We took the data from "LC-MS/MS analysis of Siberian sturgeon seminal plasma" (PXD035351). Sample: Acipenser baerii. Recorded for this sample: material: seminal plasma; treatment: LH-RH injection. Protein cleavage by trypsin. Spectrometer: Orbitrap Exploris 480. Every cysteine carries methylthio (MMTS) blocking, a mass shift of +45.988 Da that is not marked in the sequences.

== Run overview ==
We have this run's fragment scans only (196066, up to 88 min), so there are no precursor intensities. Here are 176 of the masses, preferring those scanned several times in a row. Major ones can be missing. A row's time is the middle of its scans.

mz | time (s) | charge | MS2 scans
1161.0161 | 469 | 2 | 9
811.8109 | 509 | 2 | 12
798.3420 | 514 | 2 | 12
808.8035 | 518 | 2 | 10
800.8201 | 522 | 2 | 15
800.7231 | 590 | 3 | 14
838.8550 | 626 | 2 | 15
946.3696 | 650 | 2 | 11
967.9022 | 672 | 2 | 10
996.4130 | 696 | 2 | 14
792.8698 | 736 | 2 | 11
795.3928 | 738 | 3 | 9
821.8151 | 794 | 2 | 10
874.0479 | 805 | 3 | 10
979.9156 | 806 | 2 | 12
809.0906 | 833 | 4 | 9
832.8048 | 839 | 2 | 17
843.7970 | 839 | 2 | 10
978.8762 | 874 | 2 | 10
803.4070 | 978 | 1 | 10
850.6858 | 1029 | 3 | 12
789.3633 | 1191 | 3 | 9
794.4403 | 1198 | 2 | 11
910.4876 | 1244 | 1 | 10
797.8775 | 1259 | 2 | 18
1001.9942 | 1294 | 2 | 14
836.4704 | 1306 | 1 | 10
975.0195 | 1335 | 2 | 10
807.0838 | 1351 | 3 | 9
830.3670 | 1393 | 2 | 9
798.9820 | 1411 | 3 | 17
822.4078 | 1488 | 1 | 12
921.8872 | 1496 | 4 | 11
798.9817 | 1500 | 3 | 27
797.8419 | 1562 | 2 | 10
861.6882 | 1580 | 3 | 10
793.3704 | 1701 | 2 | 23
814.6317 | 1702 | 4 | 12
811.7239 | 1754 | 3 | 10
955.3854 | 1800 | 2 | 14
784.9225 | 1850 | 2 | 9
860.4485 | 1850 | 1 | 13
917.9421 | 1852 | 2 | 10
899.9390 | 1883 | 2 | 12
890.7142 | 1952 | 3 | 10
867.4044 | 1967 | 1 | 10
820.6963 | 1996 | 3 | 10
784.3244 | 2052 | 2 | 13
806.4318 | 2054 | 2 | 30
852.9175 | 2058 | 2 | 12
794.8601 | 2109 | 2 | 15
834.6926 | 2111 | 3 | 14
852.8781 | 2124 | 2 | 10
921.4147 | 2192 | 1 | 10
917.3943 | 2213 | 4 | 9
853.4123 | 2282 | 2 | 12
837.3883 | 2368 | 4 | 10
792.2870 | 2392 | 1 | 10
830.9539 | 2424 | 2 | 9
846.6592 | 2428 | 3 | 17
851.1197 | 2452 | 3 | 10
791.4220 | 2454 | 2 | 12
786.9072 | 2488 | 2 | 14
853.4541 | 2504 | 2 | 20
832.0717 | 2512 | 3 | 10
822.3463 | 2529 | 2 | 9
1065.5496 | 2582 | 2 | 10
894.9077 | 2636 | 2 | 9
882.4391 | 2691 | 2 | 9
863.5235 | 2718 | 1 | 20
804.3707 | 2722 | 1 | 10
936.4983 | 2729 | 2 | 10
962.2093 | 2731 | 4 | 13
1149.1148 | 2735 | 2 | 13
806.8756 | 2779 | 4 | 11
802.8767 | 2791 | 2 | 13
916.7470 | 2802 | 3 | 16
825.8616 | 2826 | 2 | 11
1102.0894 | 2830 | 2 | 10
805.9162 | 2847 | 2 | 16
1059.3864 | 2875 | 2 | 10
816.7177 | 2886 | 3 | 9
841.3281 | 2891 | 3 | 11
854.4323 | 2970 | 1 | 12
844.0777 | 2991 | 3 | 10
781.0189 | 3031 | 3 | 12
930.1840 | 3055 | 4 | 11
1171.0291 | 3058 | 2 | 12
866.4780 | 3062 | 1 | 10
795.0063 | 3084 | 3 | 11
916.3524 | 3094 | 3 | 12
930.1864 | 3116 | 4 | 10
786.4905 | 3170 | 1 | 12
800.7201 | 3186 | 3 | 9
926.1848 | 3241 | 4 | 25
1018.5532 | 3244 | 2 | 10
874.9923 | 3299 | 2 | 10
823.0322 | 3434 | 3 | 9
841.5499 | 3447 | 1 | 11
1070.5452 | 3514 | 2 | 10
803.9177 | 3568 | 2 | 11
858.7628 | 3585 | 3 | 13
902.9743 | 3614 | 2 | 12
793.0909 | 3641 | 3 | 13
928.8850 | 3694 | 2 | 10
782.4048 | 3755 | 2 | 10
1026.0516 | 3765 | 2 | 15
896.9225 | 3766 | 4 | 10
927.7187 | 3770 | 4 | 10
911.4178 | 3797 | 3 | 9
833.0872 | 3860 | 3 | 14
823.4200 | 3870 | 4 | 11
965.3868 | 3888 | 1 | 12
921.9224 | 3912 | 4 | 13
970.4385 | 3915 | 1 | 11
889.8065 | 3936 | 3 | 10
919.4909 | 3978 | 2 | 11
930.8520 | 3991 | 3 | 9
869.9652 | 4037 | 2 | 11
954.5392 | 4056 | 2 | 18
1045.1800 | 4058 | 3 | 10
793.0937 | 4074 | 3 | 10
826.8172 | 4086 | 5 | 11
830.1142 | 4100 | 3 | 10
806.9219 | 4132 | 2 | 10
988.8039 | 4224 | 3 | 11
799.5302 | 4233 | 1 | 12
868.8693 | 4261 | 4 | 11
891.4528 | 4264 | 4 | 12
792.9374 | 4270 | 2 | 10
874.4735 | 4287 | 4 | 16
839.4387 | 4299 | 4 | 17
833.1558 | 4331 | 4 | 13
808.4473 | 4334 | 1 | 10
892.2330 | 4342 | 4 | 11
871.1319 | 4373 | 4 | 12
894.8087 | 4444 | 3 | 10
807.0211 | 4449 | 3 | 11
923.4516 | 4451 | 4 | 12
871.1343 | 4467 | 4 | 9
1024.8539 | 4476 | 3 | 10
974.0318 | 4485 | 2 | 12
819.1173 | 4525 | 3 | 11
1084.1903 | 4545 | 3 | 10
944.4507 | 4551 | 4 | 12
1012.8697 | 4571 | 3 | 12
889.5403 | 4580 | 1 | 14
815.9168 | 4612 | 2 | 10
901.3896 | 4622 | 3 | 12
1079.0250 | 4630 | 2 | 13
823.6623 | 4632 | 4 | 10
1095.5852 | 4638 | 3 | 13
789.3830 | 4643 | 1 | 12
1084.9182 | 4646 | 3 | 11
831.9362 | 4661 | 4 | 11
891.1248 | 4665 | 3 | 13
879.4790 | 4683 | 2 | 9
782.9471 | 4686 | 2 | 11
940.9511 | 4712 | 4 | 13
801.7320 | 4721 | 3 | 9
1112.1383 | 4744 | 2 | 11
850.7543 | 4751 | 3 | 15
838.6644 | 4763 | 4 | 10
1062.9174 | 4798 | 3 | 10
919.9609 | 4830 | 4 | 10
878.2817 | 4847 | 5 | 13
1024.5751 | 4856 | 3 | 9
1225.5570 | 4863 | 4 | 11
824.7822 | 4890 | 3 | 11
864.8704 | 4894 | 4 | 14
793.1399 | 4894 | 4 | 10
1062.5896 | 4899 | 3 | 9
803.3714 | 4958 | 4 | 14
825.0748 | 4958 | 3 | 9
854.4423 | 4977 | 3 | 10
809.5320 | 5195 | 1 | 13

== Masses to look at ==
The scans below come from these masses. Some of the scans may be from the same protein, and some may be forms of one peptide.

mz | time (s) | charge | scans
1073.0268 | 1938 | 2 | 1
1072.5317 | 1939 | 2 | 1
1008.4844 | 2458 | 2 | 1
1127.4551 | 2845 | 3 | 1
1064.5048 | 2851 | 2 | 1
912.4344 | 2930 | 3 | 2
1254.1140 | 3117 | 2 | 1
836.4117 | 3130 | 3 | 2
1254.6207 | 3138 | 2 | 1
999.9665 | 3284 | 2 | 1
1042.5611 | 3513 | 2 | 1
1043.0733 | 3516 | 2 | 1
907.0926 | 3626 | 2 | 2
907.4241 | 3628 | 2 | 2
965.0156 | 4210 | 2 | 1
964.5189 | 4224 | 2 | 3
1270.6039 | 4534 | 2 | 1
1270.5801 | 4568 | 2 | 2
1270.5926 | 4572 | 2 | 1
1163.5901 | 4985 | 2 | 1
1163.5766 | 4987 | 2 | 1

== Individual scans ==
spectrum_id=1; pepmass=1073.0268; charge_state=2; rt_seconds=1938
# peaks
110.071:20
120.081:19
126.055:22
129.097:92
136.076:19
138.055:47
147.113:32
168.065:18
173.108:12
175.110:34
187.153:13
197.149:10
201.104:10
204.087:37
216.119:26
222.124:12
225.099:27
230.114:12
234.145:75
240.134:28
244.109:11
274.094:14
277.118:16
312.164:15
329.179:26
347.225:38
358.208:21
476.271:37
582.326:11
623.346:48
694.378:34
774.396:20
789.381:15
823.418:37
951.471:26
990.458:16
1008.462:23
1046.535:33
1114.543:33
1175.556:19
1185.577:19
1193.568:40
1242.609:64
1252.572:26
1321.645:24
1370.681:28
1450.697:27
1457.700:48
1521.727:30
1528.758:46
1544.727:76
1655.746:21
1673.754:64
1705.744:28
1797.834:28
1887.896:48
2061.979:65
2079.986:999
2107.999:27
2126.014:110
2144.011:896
Likeliest peptide: KQTIESSQGAYQEAFEISK picked at isotope +1 - very strong
Assignments: 120.081 imm(F); 136.076 imm(Y); 147.113 y(1); 234.145 y(2); 240.134 b(2)-NH3; 347.225 y(3); 358.208 b(3); 476.271 y(4); 582.326 b(5)-H2O; 623.346 y(5); 694.378 y(6); 774.396 b(7); 823.418 y(7); 951.471 y(8); 990.458 b(18)-H2O^2+; 1008.462 y(18)^2+; 1114.543 y(9); 1175.556 b(11)-H2O; 1185.577 y(10); 1193.568 b(11); 1242.609 y(11); 1321.645 b(12); 1370.681 y(12); 1450.697 b(13); 1457.700 y(13); 1521.727 b(14); 1544.727 y(14); 1655.746 y(15)-H2O; 1673.754 y(15); 1797.834 b(16); 1887.896 y(17)

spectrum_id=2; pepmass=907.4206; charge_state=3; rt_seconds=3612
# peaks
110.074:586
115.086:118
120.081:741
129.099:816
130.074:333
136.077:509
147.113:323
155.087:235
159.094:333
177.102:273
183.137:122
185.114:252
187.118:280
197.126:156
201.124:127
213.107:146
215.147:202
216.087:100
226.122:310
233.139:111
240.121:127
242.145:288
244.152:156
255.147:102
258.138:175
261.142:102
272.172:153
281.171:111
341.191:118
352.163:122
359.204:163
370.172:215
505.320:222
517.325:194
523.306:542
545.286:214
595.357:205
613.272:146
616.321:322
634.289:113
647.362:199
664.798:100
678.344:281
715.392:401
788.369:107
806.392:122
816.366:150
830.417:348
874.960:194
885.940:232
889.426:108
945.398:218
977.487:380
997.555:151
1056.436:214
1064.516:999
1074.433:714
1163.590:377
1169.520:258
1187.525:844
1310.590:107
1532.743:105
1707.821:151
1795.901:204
Likeliest peptide: ETTEAFHEEIPGSQVSFDVAWSPR picked at isotope +1 - strong; or ETTEAFHEEIPGSQ[+0.9840]VSFDVAWSPR - very weak
Deamidation and a 13C precursor both add about 1 Da.
Assignments (top candidate): 110.074 imm(H); 120.081 imm(F); 159.094 imm(W); 255.147 y(2)-NH3; 272.172 y(2); 341.191 y(3)-H2O; 359.204 y(3); 370.172 internal PGSQ; 545.286 y(4); 616.321 y(5); 715.392 y(6); 830.417 y(7); 945.398 b(8); 977.487 y(8); 1056.436 b(9)-H2O; 1064.516 y(9); 1074.433 b(9); 1163.590 y(10); 1169.520 b(10)-H2O; 1187.525 b(10); 1532.743 y(14)

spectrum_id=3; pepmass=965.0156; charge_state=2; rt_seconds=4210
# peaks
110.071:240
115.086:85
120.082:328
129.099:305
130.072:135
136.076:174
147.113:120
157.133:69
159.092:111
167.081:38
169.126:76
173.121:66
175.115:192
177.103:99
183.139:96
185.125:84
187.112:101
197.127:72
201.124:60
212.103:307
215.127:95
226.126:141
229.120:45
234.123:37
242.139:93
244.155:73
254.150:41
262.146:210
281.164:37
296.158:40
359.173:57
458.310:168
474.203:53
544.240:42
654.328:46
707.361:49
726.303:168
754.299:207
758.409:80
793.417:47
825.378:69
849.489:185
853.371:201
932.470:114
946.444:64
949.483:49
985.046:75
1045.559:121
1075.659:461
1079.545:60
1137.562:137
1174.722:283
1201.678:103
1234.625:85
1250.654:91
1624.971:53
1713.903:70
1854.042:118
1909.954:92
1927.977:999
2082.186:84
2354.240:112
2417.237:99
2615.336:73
Likeliest peptide: VDTEDGHVIIYIDGLIR picked at isotope +1 - strong
Assignments: 110.071 imm(H); 136.076 imm(Y); 458.310 y(4); 726.303 a(7); 754.299 b(7); 825.378 a(8); 849.489 y(7); 853.371 b(8); 1075.659 y(9); 1079.545 b(10); 1174.722 y(10); 1713.903 y(15)

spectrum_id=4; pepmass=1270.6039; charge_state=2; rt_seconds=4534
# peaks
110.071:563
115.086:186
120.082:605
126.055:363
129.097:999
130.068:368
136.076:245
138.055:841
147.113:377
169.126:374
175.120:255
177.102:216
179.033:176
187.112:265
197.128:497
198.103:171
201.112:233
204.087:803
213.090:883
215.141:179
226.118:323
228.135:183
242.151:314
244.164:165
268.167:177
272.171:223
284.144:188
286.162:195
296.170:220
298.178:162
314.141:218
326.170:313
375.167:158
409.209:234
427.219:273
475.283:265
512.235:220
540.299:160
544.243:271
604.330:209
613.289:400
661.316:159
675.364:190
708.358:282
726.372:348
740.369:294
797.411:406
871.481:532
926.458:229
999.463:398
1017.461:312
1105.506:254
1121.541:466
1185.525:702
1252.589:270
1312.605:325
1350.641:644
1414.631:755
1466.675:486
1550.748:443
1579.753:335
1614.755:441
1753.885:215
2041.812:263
Likeliest peptide: GIGM[+15.9949]WNGNLLDYSDDPVAELQSK picked at isotope +2 - moderate; or GIGM[+15.9949]WN[+0.9840]GNLLDYSDDPVAELQSK picked at isotope +1 - very weak
Deamidation and a 13C precursor both add about 1 Da.
Assignments (top candidate): 136.076 imm(Y); 147.113 y(1); 228.135 b(3); 375.167 b(4); 475.283 y(4); 604.330 y(5); 675.364 y(6); 871.481 y(8); 1350.641 b(12); 1466.675 y(13); 1579.753 y(14)

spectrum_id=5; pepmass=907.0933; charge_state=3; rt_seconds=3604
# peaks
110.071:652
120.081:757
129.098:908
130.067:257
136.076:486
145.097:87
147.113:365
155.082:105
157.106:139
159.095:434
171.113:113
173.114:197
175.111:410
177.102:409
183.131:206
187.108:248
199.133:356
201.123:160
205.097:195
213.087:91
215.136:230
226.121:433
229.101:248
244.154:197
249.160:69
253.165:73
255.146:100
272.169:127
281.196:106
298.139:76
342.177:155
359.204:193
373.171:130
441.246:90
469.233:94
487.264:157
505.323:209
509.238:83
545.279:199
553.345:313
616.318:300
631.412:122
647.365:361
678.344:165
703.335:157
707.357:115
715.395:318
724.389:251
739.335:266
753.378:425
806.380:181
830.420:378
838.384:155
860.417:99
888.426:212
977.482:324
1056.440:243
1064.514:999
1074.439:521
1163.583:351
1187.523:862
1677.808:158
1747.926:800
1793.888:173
Likeliest peptide: ETTEAFHEEIPGSQVSFDVAWSPR - strong
Assignments: 110.071 imm(H); 120.081 imm(F); 157.106 y(1)-H2O; 213.087 b(2)-H2O; 255.146 y(2)-NH3; 272.169 y(2); 342.177 y(3)-NH3; 359.204 y(3); 509.238 internal HEEI; 545.279 y(4); 616.318 y(5); 715.395 y(6); 830.420 y(7); 977.482 y(8); 1056.440 b(9)-H2O; 1064.514 y(9); 1074.439 b(9); 1163.583 y(10); 1187.523 b(10)

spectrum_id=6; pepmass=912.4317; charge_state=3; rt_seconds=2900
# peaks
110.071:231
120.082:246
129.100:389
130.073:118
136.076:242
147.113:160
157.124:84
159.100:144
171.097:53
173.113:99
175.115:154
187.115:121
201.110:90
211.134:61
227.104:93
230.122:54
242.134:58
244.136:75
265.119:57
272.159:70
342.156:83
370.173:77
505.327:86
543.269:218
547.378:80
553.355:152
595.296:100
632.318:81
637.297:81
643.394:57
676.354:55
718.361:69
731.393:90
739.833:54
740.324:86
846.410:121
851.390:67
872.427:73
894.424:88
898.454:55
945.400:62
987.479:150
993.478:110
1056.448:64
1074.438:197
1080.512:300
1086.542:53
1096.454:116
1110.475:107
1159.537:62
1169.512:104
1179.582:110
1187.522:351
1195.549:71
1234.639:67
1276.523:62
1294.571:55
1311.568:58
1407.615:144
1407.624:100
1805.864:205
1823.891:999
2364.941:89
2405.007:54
Likeliest peptide: ETTEAFHEEIPGSQVSFDVAW[+15.9949]SPR - very weak; or ETTEAFHEEIPGSQVSFDVAWSP[+15.9949]R - very weak
The fragments leave the site open.
Assignments (top candidate): 110.071 imm(H); 120.082 imm(F); 171.097 y(3)-H2O^2+; 370.173 internal PGSQ; 543.269 y(4)-H2O; 632.318 y(5); 731.393 y(6); 846.410 y(7); 945.400 b(8); 993.478 y(8); 1074.438 b(9); 1080.512 y(9); 1169.512 b(10)-H2O; 1179.582 y(10); 1187.522 b(10)

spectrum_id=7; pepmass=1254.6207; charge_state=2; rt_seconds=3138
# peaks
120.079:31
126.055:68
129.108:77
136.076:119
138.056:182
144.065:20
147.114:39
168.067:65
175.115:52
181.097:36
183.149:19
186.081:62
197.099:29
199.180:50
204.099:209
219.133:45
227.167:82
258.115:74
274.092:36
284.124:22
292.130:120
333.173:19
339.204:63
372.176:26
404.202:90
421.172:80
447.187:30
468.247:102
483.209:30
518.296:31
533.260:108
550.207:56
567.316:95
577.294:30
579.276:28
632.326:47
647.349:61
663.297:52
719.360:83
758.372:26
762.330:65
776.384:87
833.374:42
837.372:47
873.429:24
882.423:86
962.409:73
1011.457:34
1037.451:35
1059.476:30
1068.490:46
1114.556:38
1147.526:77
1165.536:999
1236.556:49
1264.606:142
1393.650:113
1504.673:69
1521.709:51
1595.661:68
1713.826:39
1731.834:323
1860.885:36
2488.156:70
Likeliest peptide: LLYQEEPLQEVPGEYSVEAEGK picked at isotope +1 - very strong
Assignments: 136.076 imm(Y); 147.114 y(1); 199.180 a(2); 284.124 internal PGE; 292.130 internal YQ; 333.173 y(3); 339.204 internal PLQ; 421.172 internal YQE; 447.187 internal PGEY; 468.247 internal EPLQ; 518.296 b(4); 533.260 y(5); 567.316 internal PLQEV; 632.326 y(6); 647.349 b(5); 719.360 y(7); 758.372 b(6)-H2O; 776.384 b(6); 873.429 b(7); 882.423 y(8); 1011.457 y(9); 1059.476 y(19)^2+; 1068.490 y(10); 1114.556 b(9); 1147.526 y(11)-H2O; 1165.536 y(11); 1264.606 y(12); 1393.650 y(13); 1504.673 y(14)-NH3; 1521.709 y(14); 1713.826 y(16)-H2O; 1731.834 y(16); 1860.885 y(17)

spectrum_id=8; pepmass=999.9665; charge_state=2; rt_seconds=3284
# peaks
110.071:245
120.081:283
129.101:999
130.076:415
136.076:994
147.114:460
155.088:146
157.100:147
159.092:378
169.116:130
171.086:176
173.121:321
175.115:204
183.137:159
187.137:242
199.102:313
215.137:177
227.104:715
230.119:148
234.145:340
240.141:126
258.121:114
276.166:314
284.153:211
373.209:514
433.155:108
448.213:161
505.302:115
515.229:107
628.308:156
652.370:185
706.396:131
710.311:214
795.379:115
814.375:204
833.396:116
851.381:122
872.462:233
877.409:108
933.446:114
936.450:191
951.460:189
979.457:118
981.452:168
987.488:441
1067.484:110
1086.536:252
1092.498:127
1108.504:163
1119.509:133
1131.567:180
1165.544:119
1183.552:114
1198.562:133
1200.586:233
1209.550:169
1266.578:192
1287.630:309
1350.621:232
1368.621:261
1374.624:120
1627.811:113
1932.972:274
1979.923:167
Likeliest peptide: [-17.0265]-QTIESSQGAYQEAFEISK - weak; or RM[+15.9949]AQLVRNVGSETSECR picked at isotope +1 - very weak
Different peptides fit this precursor.
Assignments (top candidate): 120.081 imm(F); 129.101 y(1)-H2O; 136.076 imm(Y); 147.114 y(1); 234.145 y(2); 951.460 y(8)

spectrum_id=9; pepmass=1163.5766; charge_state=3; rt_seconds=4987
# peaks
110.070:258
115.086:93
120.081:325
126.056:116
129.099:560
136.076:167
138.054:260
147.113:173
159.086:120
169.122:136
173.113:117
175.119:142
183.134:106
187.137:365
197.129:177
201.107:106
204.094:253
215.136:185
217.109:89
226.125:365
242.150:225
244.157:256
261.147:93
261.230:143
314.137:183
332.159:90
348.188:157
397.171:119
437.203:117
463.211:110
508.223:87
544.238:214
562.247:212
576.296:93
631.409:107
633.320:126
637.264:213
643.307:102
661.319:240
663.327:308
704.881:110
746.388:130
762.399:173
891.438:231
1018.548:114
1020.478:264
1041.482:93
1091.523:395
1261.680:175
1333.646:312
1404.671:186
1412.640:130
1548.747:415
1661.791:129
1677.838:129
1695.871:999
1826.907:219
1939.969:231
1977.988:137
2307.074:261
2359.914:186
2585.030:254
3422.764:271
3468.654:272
Likeliest peptide: TIGTKPVAHIDQFTADMLGSAELAEEVSLDGSGK picked at isotope +1 - very strong
Assignments: 110.070 imm(H); 120.081 imm(F); 147.113 y(1); 197.129 b(2)-H2O; 215.136 b(2); 242.150 b(5)-H2O^2+; 348.188 y(4); 463.211 y(5); 576.296 y(6); 663.327 y(7); 704.881 b(13)^2+; 746.388 b(14)-H2O^2+; 762.399 y(8); 891.438 y(9); 1020.478 y(10); 1091.523 y(11); 1261.680 b(12); 1333.646 y(13); 1404.671 y(14); 1548.747 y(16); 1661.791 y(17); 1677.838 b(16)-H2O; 1695.871 b(16); 1826.907 b(17); 1939.969 b(18)

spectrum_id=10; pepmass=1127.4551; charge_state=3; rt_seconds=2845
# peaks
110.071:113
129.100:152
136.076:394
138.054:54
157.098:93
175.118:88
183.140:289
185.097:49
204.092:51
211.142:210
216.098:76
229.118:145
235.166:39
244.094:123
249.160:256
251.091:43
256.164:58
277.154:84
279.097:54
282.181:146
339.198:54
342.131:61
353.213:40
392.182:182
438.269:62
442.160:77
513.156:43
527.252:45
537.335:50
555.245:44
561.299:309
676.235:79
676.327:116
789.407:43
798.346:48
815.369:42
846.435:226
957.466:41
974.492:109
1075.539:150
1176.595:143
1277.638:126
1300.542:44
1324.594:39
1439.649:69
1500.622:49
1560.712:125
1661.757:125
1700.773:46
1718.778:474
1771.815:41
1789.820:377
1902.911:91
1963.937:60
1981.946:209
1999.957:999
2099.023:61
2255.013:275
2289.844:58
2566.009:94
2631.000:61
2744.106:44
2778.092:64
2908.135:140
Likeliest peptide: IYDYYQTSEHAESEYSSPCHEPEEVNEV - weak
Assignments: 110.071 imm(H); 136.076 imm(Y); 229.118 y(2)-H2O; 249.160 a(2); 277.154 b(2); 392.182 b(3); 527.252 a(4); 555.245 b(4); 798.346 y(7)-NH3; 815.369 y(7); 1300.542 b(10); 1500.622 b(12); 2566.009 b(21)

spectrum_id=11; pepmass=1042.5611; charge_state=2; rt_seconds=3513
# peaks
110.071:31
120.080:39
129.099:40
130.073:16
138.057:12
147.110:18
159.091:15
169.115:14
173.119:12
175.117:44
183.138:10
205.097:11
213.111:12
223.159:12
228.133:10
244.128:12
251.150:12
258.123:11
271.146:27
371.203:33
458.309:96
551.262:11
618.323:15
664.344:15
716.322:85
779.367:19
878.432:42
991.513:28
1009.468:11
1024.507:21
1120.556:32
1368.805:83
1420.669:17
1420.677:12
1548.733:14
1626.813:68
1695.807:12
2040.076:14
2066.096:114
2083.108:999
Likeliest peptide: RVDTEDGHVIIYIDGLIR - strong
Assignments: 110.071 imm(H); 175.117 y(1); 371.203 b(3); 458.309 y(4); 618.323 b(11)^2+; 716.322 b(6); 1009.468 b(9); 1368.805 y(12); 1626.813 b(14)

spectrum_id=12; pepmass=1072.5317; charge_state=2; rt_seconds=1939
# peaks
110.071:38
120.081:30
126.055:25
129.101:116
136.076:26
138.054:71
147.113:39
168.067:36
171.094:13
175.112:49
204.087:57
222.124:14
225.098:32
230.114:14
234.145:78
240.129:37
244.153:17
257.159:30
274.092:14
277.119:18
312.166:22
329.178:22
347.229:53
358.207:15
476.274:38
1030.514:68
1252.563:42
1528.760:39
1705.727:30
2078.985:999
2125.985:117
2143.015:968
Likeliest peptide: KQTIESSQGAYQEAFEISK - strong
Assignments: 120.081 imm(F); 129.101 y(1)-H2O; 136.076 imm(Y); 147.113 y(1); 234.145 y(2); 257.159 b(2); 347.229 y(3); 358.207 b(3); 476.274 y(4); 1030.514 b(10)

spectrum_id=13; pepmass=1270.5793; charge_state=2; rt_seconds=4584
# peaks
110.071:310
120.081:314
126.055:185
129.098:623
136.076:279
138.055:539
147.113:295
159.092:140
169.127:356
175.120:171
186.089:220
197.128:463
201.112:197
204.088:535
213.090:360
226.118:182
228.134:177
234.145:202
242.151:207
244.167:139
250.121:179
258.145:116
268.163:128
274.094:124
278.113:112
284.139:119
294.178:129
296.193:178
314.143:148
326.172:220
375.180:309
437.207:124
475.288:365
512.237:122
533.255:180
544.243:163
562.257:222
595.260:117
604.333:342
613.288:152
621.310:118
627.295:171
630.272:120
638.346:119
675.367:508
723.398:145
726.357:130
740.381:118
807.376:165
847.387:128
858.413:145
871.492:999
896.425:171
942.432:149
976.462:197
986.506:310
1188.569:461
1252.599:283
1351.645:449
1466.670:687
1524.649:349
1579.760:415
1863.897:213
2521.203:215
Likeliest peptide: GIGM[+15.9949]WN[+0.9840]GNLLDYSDDPVAELQSK picked at isotope +1 - moderate; or GIGM[+15.9949]WN[+0.9840]GN[+0.9840]LLDYSDDPVAELQSK - very weak; or GIGMW[+15.9949]N[+0.9840]GN[+0.9840]LLDYSDDPVAELQSK - very weak
Assignments (top candidate): 136.076 imm(Y); 147.113 y(1); 159.092 imm(W); 228.134 b(3); 234.145 y(2); 268.163 internal PVA; 475.288 y(4); 604.333 y(5); 675.367 y(6); 871.492 y(8); 896.425 b(9)-CH4SO; 942.432 b(9)-H2O; 986.506 y(9); 1188.569 y(11); 1351.645 y(12); 1466.670 y(13); 1579.760 y(14); 1863.897 y(17)

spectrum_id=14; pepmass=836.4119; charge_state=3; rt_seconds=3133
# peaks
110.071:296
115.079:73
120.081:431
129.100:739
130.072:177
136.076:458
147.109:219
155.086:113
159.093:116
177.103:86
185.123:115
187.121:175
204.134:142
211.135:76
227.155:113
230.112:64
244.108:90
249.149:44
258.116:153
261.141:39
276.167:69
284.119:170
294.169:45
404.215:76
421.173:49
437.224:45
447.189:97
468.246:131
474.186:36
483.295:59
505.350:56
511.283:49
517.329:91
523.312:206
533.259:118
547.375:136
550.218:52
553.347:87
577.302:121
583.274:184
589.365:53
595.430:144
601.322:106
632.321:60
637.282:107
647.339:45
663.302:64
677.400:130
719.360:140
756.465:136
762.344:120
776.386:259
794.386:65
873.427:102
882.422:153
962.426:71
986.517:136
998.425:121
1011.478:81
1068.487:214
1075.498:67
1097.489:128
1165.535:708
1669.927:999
Likeliest peptide: LLYQEEPLQEVPGEYSVEAEGK - very strong
Assignments: 136.076 imm(Y); 204.134 y(2); 404.215 y(4); 421.173 internal YQE; 447.189 internal PGEY; 468.246 internal EPLQ; 533.259 y(5); 550.218 internal YQEE; 583.274 y(11)^2+; 632.321 y(6); 647.339 b(5); 719.360 y(7); 776.386 b(6); 873.427 b(7); 882.422 y(8); 986.517 b(8); 1011.478 y(9); 1068.487 y(10); 1165.535 y(11)

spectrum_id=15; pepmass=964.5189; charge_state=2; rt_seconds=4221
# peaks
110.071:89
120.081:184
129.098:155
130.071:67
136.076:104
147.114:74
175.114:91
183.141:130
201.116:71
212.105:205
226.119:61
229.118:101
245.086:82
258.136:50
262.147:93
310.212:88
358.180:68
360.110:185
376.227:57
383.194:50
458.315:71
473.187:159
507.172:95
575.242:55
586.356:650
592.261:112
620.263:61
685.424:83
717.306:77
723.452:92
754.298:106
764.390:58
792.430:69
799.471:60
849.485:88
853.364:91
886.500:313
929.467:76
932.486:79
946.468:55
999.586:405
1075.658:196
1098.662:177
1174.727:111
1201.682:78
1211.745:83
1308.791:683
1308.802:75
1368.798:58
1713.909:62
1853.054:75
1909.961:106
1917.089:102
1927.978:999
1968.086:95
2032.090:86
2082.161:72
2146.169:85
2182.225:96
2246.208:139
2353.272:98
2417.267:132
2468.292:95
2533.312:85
Likeliest peptide: VDTEDGHVIIYIDGLIR - strong
Assignments: 110.071 imm(H); 136.076 imm(Y); 458.315 y(4); 754.298 b(7); 849.485 y(7); 853.364 b(8); 1075.658 y(9); 1174.727 y(10); 1368.798 y(12); 1713.909 y(15)

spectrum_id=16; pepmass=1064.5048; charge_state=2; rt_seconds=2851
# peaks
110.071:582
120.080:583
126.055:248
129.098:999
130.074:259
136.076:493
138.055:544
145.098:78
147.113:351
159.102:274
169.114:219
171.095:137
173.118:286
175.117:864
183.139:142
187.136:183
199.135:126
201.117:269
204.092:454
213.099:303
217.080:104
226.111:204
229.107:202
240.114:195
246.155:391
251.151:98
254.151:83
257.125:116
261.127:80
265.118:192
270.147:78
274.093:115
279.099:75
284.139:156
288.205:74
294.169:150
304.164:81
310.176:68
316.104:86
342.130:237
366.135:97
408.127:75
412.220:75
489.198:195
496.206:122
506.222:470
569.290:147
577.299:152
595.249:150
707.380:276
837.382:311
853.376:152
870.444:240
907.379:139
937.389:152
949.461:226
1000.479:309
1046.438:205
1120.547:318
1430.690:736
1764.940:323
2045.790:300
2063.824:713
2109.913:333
Likeliest peptide: not identified

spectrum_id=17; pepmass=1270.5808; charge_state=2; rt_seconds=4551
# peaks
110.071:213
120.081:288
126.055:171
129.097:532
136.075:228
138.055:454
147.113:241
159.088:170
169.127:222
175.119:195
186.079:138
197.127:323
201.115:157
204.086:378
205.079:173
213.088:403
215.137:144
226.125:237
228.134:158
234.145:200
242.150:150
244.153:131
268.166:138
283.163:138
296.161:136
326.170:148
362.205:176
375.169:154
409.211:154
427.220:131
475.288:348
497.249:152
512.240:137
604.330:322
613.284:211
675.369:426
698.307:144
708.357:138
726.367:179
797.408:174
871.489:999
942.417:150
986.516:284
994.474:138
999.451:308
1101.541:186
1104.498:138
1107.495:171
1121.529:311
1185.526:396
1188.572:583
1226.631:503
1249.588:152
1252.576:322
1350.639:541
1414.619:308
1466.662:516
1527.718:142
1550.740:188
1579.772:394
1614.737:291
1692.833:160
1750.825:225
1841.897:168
Likeliest peptide: GIGM[+15.9949]WN[+0.9840]GNLLDYSDDPVAELQSK picked at isotope +1 - weak; or GIGM[+15.9949]WN[+0.9840]GN[+0.9840]LLDYSDDPVAELQSK - very weak; or GIGM[+15.9949]WNGN[+0.9840]LLDYSDDPVAELQSK picked at isotope +1 - very weak
Deamidation and a 13C precursor both add about 1 Da.
Assignments (top candidate): 136.075 imm(Y); 147.113 y(1); 228.134 b(3); 234.145 y(2); 268.166 internal PVA; 362.205 y(3); 375.169 b(4); 475.288 y(4); 497.249 b(5)-CH4SO; 604.330 y(5); 675.369 y(6); 871.489 y(8); 942.417 b(9)-H2O; 986.516 y(9); 1101.541 y(10); 1188.572 y(11); 1466.662 y(13); 1692.833 y(15)

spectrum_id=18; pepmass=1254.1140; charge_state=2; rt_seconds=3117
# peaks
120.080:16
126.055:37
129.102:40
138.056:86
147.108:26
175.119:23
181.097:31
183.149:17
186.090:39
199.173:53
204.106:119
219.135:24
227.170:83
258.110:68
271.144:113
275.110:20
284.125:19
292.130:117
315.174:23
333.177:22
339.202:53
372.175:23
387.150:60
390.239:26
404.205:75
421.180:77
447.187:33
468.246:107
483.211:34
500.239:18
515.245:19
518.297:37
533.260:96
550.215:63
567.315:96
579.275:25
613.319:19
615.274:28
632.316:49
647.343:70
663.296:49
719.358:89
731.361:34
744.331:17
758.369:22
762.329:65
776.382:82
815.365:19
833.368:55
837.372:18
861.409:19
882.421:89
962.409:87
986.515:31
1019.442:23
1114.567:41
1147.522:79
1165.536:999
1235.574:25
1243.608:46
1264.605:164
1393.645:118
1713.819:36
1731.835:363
Same neutral mass as scan 14, in a different charge state and at about the same time. The peaks in common include scan 14's b(5), b(6), b(8), y(5), y(6), y(7), y(8) and y(11).
Likeliest peptide: LLYQEEPLQEVPGEYSVEAEGK - very strong
Assignments: 129.102 y(1)-H2O; 258.110 internal QE; 284.125 internal PGE; 292.130 internal YQ; 333.177 y(3); 339.202 internal PLQ; 387.150 internal QEE; 390.239 b(3); 447.187 internal PGEY; 468.246 internal EPLQ; 515.245 y(5)-H2O; 518.297 b(4); 533.260 y(5); 550.215 internal YQEE; 567.315 internal PLQEV; 632.316 y(6); 647.343 b(5); 719.358 y(7); 758.369 b(6)-H2O; 776.382 b(6); 882.421 y(8); 986.515 b(8); 1114.567 b(9); 1147.522 y(11)-H2O; 1165.536 y(11); 1243.608 b(10); 1264.605 y(12); 1393.645 y(13); 1713.819 y(16)-H2O; 1731.835 y(16)

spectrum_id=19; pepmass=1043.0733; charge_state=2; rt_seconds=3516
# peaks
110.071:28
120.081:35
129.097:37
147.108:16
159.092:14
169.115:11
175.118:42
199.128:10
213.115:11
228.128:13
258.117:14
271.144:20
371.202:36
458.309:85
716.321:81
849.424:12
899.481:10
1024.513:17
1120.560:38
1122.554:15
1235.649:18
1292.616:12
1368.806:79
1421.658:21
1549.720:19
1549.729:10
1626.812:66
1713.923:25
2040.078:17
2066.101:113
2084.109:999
Likeliest peptide: RVDTEDGHVIIYIDGLIR picked at isotope +1 - strong
Assignments: 110.071 imm(H); 175.118 y(1); 371.202 b(3); 458.309 y(4); 716.321 b(6); 1122.554 b(10); 1235.649 b(11); 1368.806 y(12); 1626.812 b(14); 1713.923 y(15); 2084.109 precursor

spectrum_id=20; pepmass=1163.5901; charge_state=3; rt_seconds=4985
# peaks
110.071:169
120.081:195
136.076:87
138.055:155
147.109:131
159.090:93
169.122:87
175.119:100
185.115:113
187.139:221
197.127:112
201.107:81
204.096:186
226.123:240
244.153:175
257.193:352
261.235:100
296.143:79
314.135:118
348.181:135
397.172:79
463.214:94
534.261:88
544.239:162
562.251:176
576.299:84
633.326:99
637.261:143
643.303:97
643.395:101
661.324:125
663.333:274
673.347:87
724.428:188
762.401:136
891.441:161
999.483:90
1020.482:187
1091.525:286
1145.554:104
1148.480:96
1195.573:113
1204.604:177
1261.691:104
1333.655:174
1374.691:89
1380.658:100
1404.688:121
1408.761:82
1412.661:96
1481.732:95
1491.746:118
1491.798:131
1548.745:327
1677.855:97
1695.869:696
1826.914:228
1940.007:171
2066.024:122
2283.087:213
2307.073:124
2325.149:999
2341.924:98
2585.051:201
Likeliest peptide: TIGTKPVAHIDQFTADMLGSAELAEEVSLDGSGK picked at isotope +1 - very strong
Assignments: 110.071 imm(H); 120.081 imm(F); 197.127 b(2)-H2O; 463.214 y(5); 576.299 y(6); 663.333 y(7); 762.401 y(8); 891.441 y(9); 1020.482 y(10); 1091.525 y(11); 1204.604 y(12); 1261.691 b(12); 1333.655 y(13); 1404.688 y(14); 1408.761 b(13); 1491.798 b(14)-H2O; 1548.745 y(16); 1677.855 b(16)-H2O; 1695.869 b(16); 1826.914 b(17); 1940.007 b(18); 2066.024 b(20)-H2O

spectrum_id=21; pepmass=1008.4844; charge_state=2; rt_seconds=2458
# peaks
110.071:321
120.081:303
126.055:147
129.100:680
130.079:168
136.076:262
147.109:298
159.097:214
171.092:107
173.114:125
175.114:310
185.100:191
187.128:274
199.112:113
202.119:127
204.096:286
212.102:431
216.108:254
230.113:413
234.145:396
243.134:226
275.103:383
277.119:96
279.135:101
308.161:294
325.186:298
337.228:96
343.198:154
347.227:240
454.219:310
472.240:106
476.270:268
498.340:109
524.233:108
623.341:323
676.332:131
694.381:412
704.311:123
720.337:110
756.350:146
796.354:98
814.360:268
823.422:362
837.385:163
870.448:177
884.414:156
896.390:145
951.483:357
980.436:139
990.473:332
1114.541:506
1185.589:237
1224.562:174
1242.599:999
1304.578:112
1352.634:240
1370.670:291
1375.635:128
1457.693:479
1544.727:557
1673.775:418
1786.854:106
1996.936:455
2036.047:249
Against scan 12, the neutral mass is about 128.09 Da lighter. The peaks in common include scan 12's y(2), y(3) and y(4). Shifted by that mass: that scan's b(3) to 230.113 (b(2) here).
Likeliest peptide: QTIESSQGAYQEAFEISK - very strong
Assignments: 120.081 imm(F); 136.076 imm(Y); 202.119 a(2); 212.102 b(2)-H2O; 230.113 b(2); 234.145 y(2); 243.134 internal IE; 277.119 internal FE; 325.186 b(3)-H2O; 343.198 b(3); 347.227 y(3); 472.240 b(4); 476.270 y(4); 623.341 y(5); 694.381 y(6); 720.337 y(13)-H2O^2+; 756.350 b(7)-H2O; 814.360 b(8)-NH3; 823.422 y(7); 837.385 y(15)^2+; 884.414 b(9)-H2O; 951.483 y(8); 1114.541 y(9); 1185.589 y(10); 1242.599 y(11); 1304.578 b(12)-H2O; 1352.634 y(12)-H2O; 1370.670 y(12); 1457.693 y(13); 1544.727 y(14); 1673.775 y(15); 1786.854 y(16)

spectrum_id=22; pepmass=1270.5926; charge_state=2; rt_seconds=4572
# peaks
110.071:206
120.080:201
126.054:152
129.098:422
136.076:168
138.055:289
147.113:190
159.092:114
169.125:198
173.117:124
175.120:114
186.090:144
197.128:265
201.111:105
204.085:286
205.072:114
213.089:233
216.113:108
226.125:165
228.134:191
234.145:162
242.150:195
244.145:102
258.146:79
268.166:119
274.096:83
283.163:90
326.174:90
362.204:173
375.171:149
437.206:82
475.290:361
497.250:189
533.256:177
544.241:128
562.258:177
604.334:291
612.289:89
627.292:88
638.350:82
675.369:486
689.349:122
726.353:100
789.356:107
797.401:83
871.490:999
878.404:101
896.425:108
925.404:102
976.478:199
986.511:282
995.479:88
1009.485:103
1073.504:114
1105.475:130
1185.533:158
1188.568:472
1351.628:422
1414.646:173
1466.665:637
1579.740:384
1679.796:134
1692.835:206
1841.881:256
Likeliest peptide: GIGM[+15.9949]WN[+0.9840]GNLLDYSDDPVAELQSK picked at isotope +1 - moderate; or GIGM[+15.9949]WNGN[+0.9840]LLDYSDDPVAELQSK picked at isotope +1 - very weak
Assignments (top candidate): 136.076 imm(Y); 147.113 y(1); 159.092 imm(W); 197.128 internal PV; 228.134 b(3); 234.145 y(2); 242.150 internal LQ; 268.166 internal PVA; 362.204 y(3); 375.171 b(4); 475.290 y(4); 497.250 b(5)-CH4SO; 604.334 y(5); 638.350 internal PVAELQ; 675.369 y(6); 871.490 y(8); 896.425 b(9)-CH4SO; 986.511 y(9); 1073.504 b(10); 1188.568 y(11); 1351.628 y(12); 1466.665 y(13); 1579.740 y(14); 1692.835 y(15)

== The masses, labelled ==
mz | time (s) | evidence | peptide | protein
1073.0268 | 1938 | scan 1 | KQTIESSQGAYQEAFEISK picked at isotope +1 | Disintegrin and metalloproteinase domain-containing protein 17 (A0A444UP65)
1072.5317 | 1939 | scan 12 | KQTIESSQGAYQEAFEISK | Disintegrin and metalloproteinase domain-containing protein 17 (A0A444UP65)
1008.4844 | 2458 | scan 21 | QTIESSQGAYQEAFEISK | Disintegrin and metalloproteinase domain-containing protein 17 (A0A444UP65)
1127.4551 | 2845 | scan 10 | IYDYYQTSEHAESEYSSPCHEPEEVNEV (uncertain) | A2ML1, if the peptide is right
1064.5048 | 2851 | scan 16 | unassigned | -
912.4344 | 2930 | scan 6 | ETTEAFHEEIPGSQVSFDVAW[+15.9949]SPR (only a guess) | Di-N-acetylchitobiase (A0A662YTT0), if the peptide is right
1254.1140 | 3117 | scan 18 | LLYQEEPLQEVPGEYSVEAEGK | A2ML1
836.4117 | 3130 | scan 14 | LLYQEEPLQEVPGEYSVEAEGK | A2ML1
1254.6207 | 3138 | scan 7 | LLYQEEPLQEVPGEYSVEAEGK picked at isotope +1 | A2ML1
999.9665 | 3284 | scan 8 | [-17.0265]-QTIESSQGAYQEAFEISK (uncertain) | Disintegrin and metalloproteinase domain-containing protein 17 (A0A444UP65), if the peptide is right
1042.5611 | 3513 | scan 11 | RVDTEDGHVIIYIDGLIR | A2ML1
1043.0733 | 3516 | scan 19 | RVDTEDGHVIIYIDGLIR picked at isotope +1 | A2ML1
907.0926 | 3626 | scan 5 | ETTEAFHEEIPGSQVSFDVAWSPR | Di-N-acetylchitobiase (A0A662YTT0)
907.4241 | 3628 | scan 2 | ETTEAFHEEIPGSQVSFDVAWSPR picked at isotope +1 | Di-N-acetylchitobiase (A0A662YTT0)
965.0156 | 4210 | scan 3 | VDTEDGHVIIYIDGLIR picked at isotope +1 | A2ML1
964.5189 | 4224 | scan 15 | VDTEDGHVIIYIDGLIR | A2ML1
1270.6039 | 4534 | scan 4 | GIGM[+15.9949]WNGNLLDYSDDPVAELQSK picked at isotope +2 (uncertain) | Di-N-acetylchitobiase (A0A662YTT0)
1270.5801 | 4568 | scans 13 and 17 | GIGM[+15.9949]WN[+0.9840]GNLLDYSDDPVAELQSK picked at isotope +1 (modification uncertain) | Di-N-acetylchitobiase (A0A662YTT0)
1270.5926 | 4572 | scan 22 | GIGM[+15.9949]WN[+0.9840]GNLLDYSDDPVAELQSK picked at isotope +1 (uncertain) | Di-N-acetylchitobiase (A0A662YTT0)
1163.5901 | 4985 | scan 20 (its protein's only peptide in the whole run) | TIGTKPVAHIDQFTADMLGSAELAEEVSLDGSGK picked at isotope +1 | T-complex protein 1 subunit delta (A0A662YM31) (rests on one peptide)
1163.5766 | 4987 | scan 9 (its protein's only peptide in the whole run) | TIGTKPVAHIDQFTADMLGSAELAEEVSLDGSGK picked at isotope +1 | T-complex protein 1 subunit delta (A0A662YM31) (rests on one peptide)

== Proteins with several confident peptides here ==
- Scans 1, 12 and 21: 2 peptides of Disintegrin and metalloproteinase domain-containing protein 17 (EOD39_11334, A0A444UP65, Acipenser ruthenus). These scans cover residues 139-157 of its 1014 residues. Scan 8 may belong here too.
- Scans 2, 4, 5, 13, 17 and 22: 2 peptides of Di-N-acetylchitobiase (EOD39_10394, A0A662YTT0, Acipenser ruthenus). These scans cover residues 111-134 and 245-267 of its 281 residues. Scan 6 may belong here too.
- Scans 3, 7, 11, 14, 15, 18 and 19: 3 peptides of Alpha-2-macroglobulin-like protein 1 isoform X1 (A2ML1, A0AAD8CDQ7, Acipenser oxyrinchus). These scans cover residues 1294-1315 and 1401-1418 of its 1471 residues. Scan 10 may belong here too.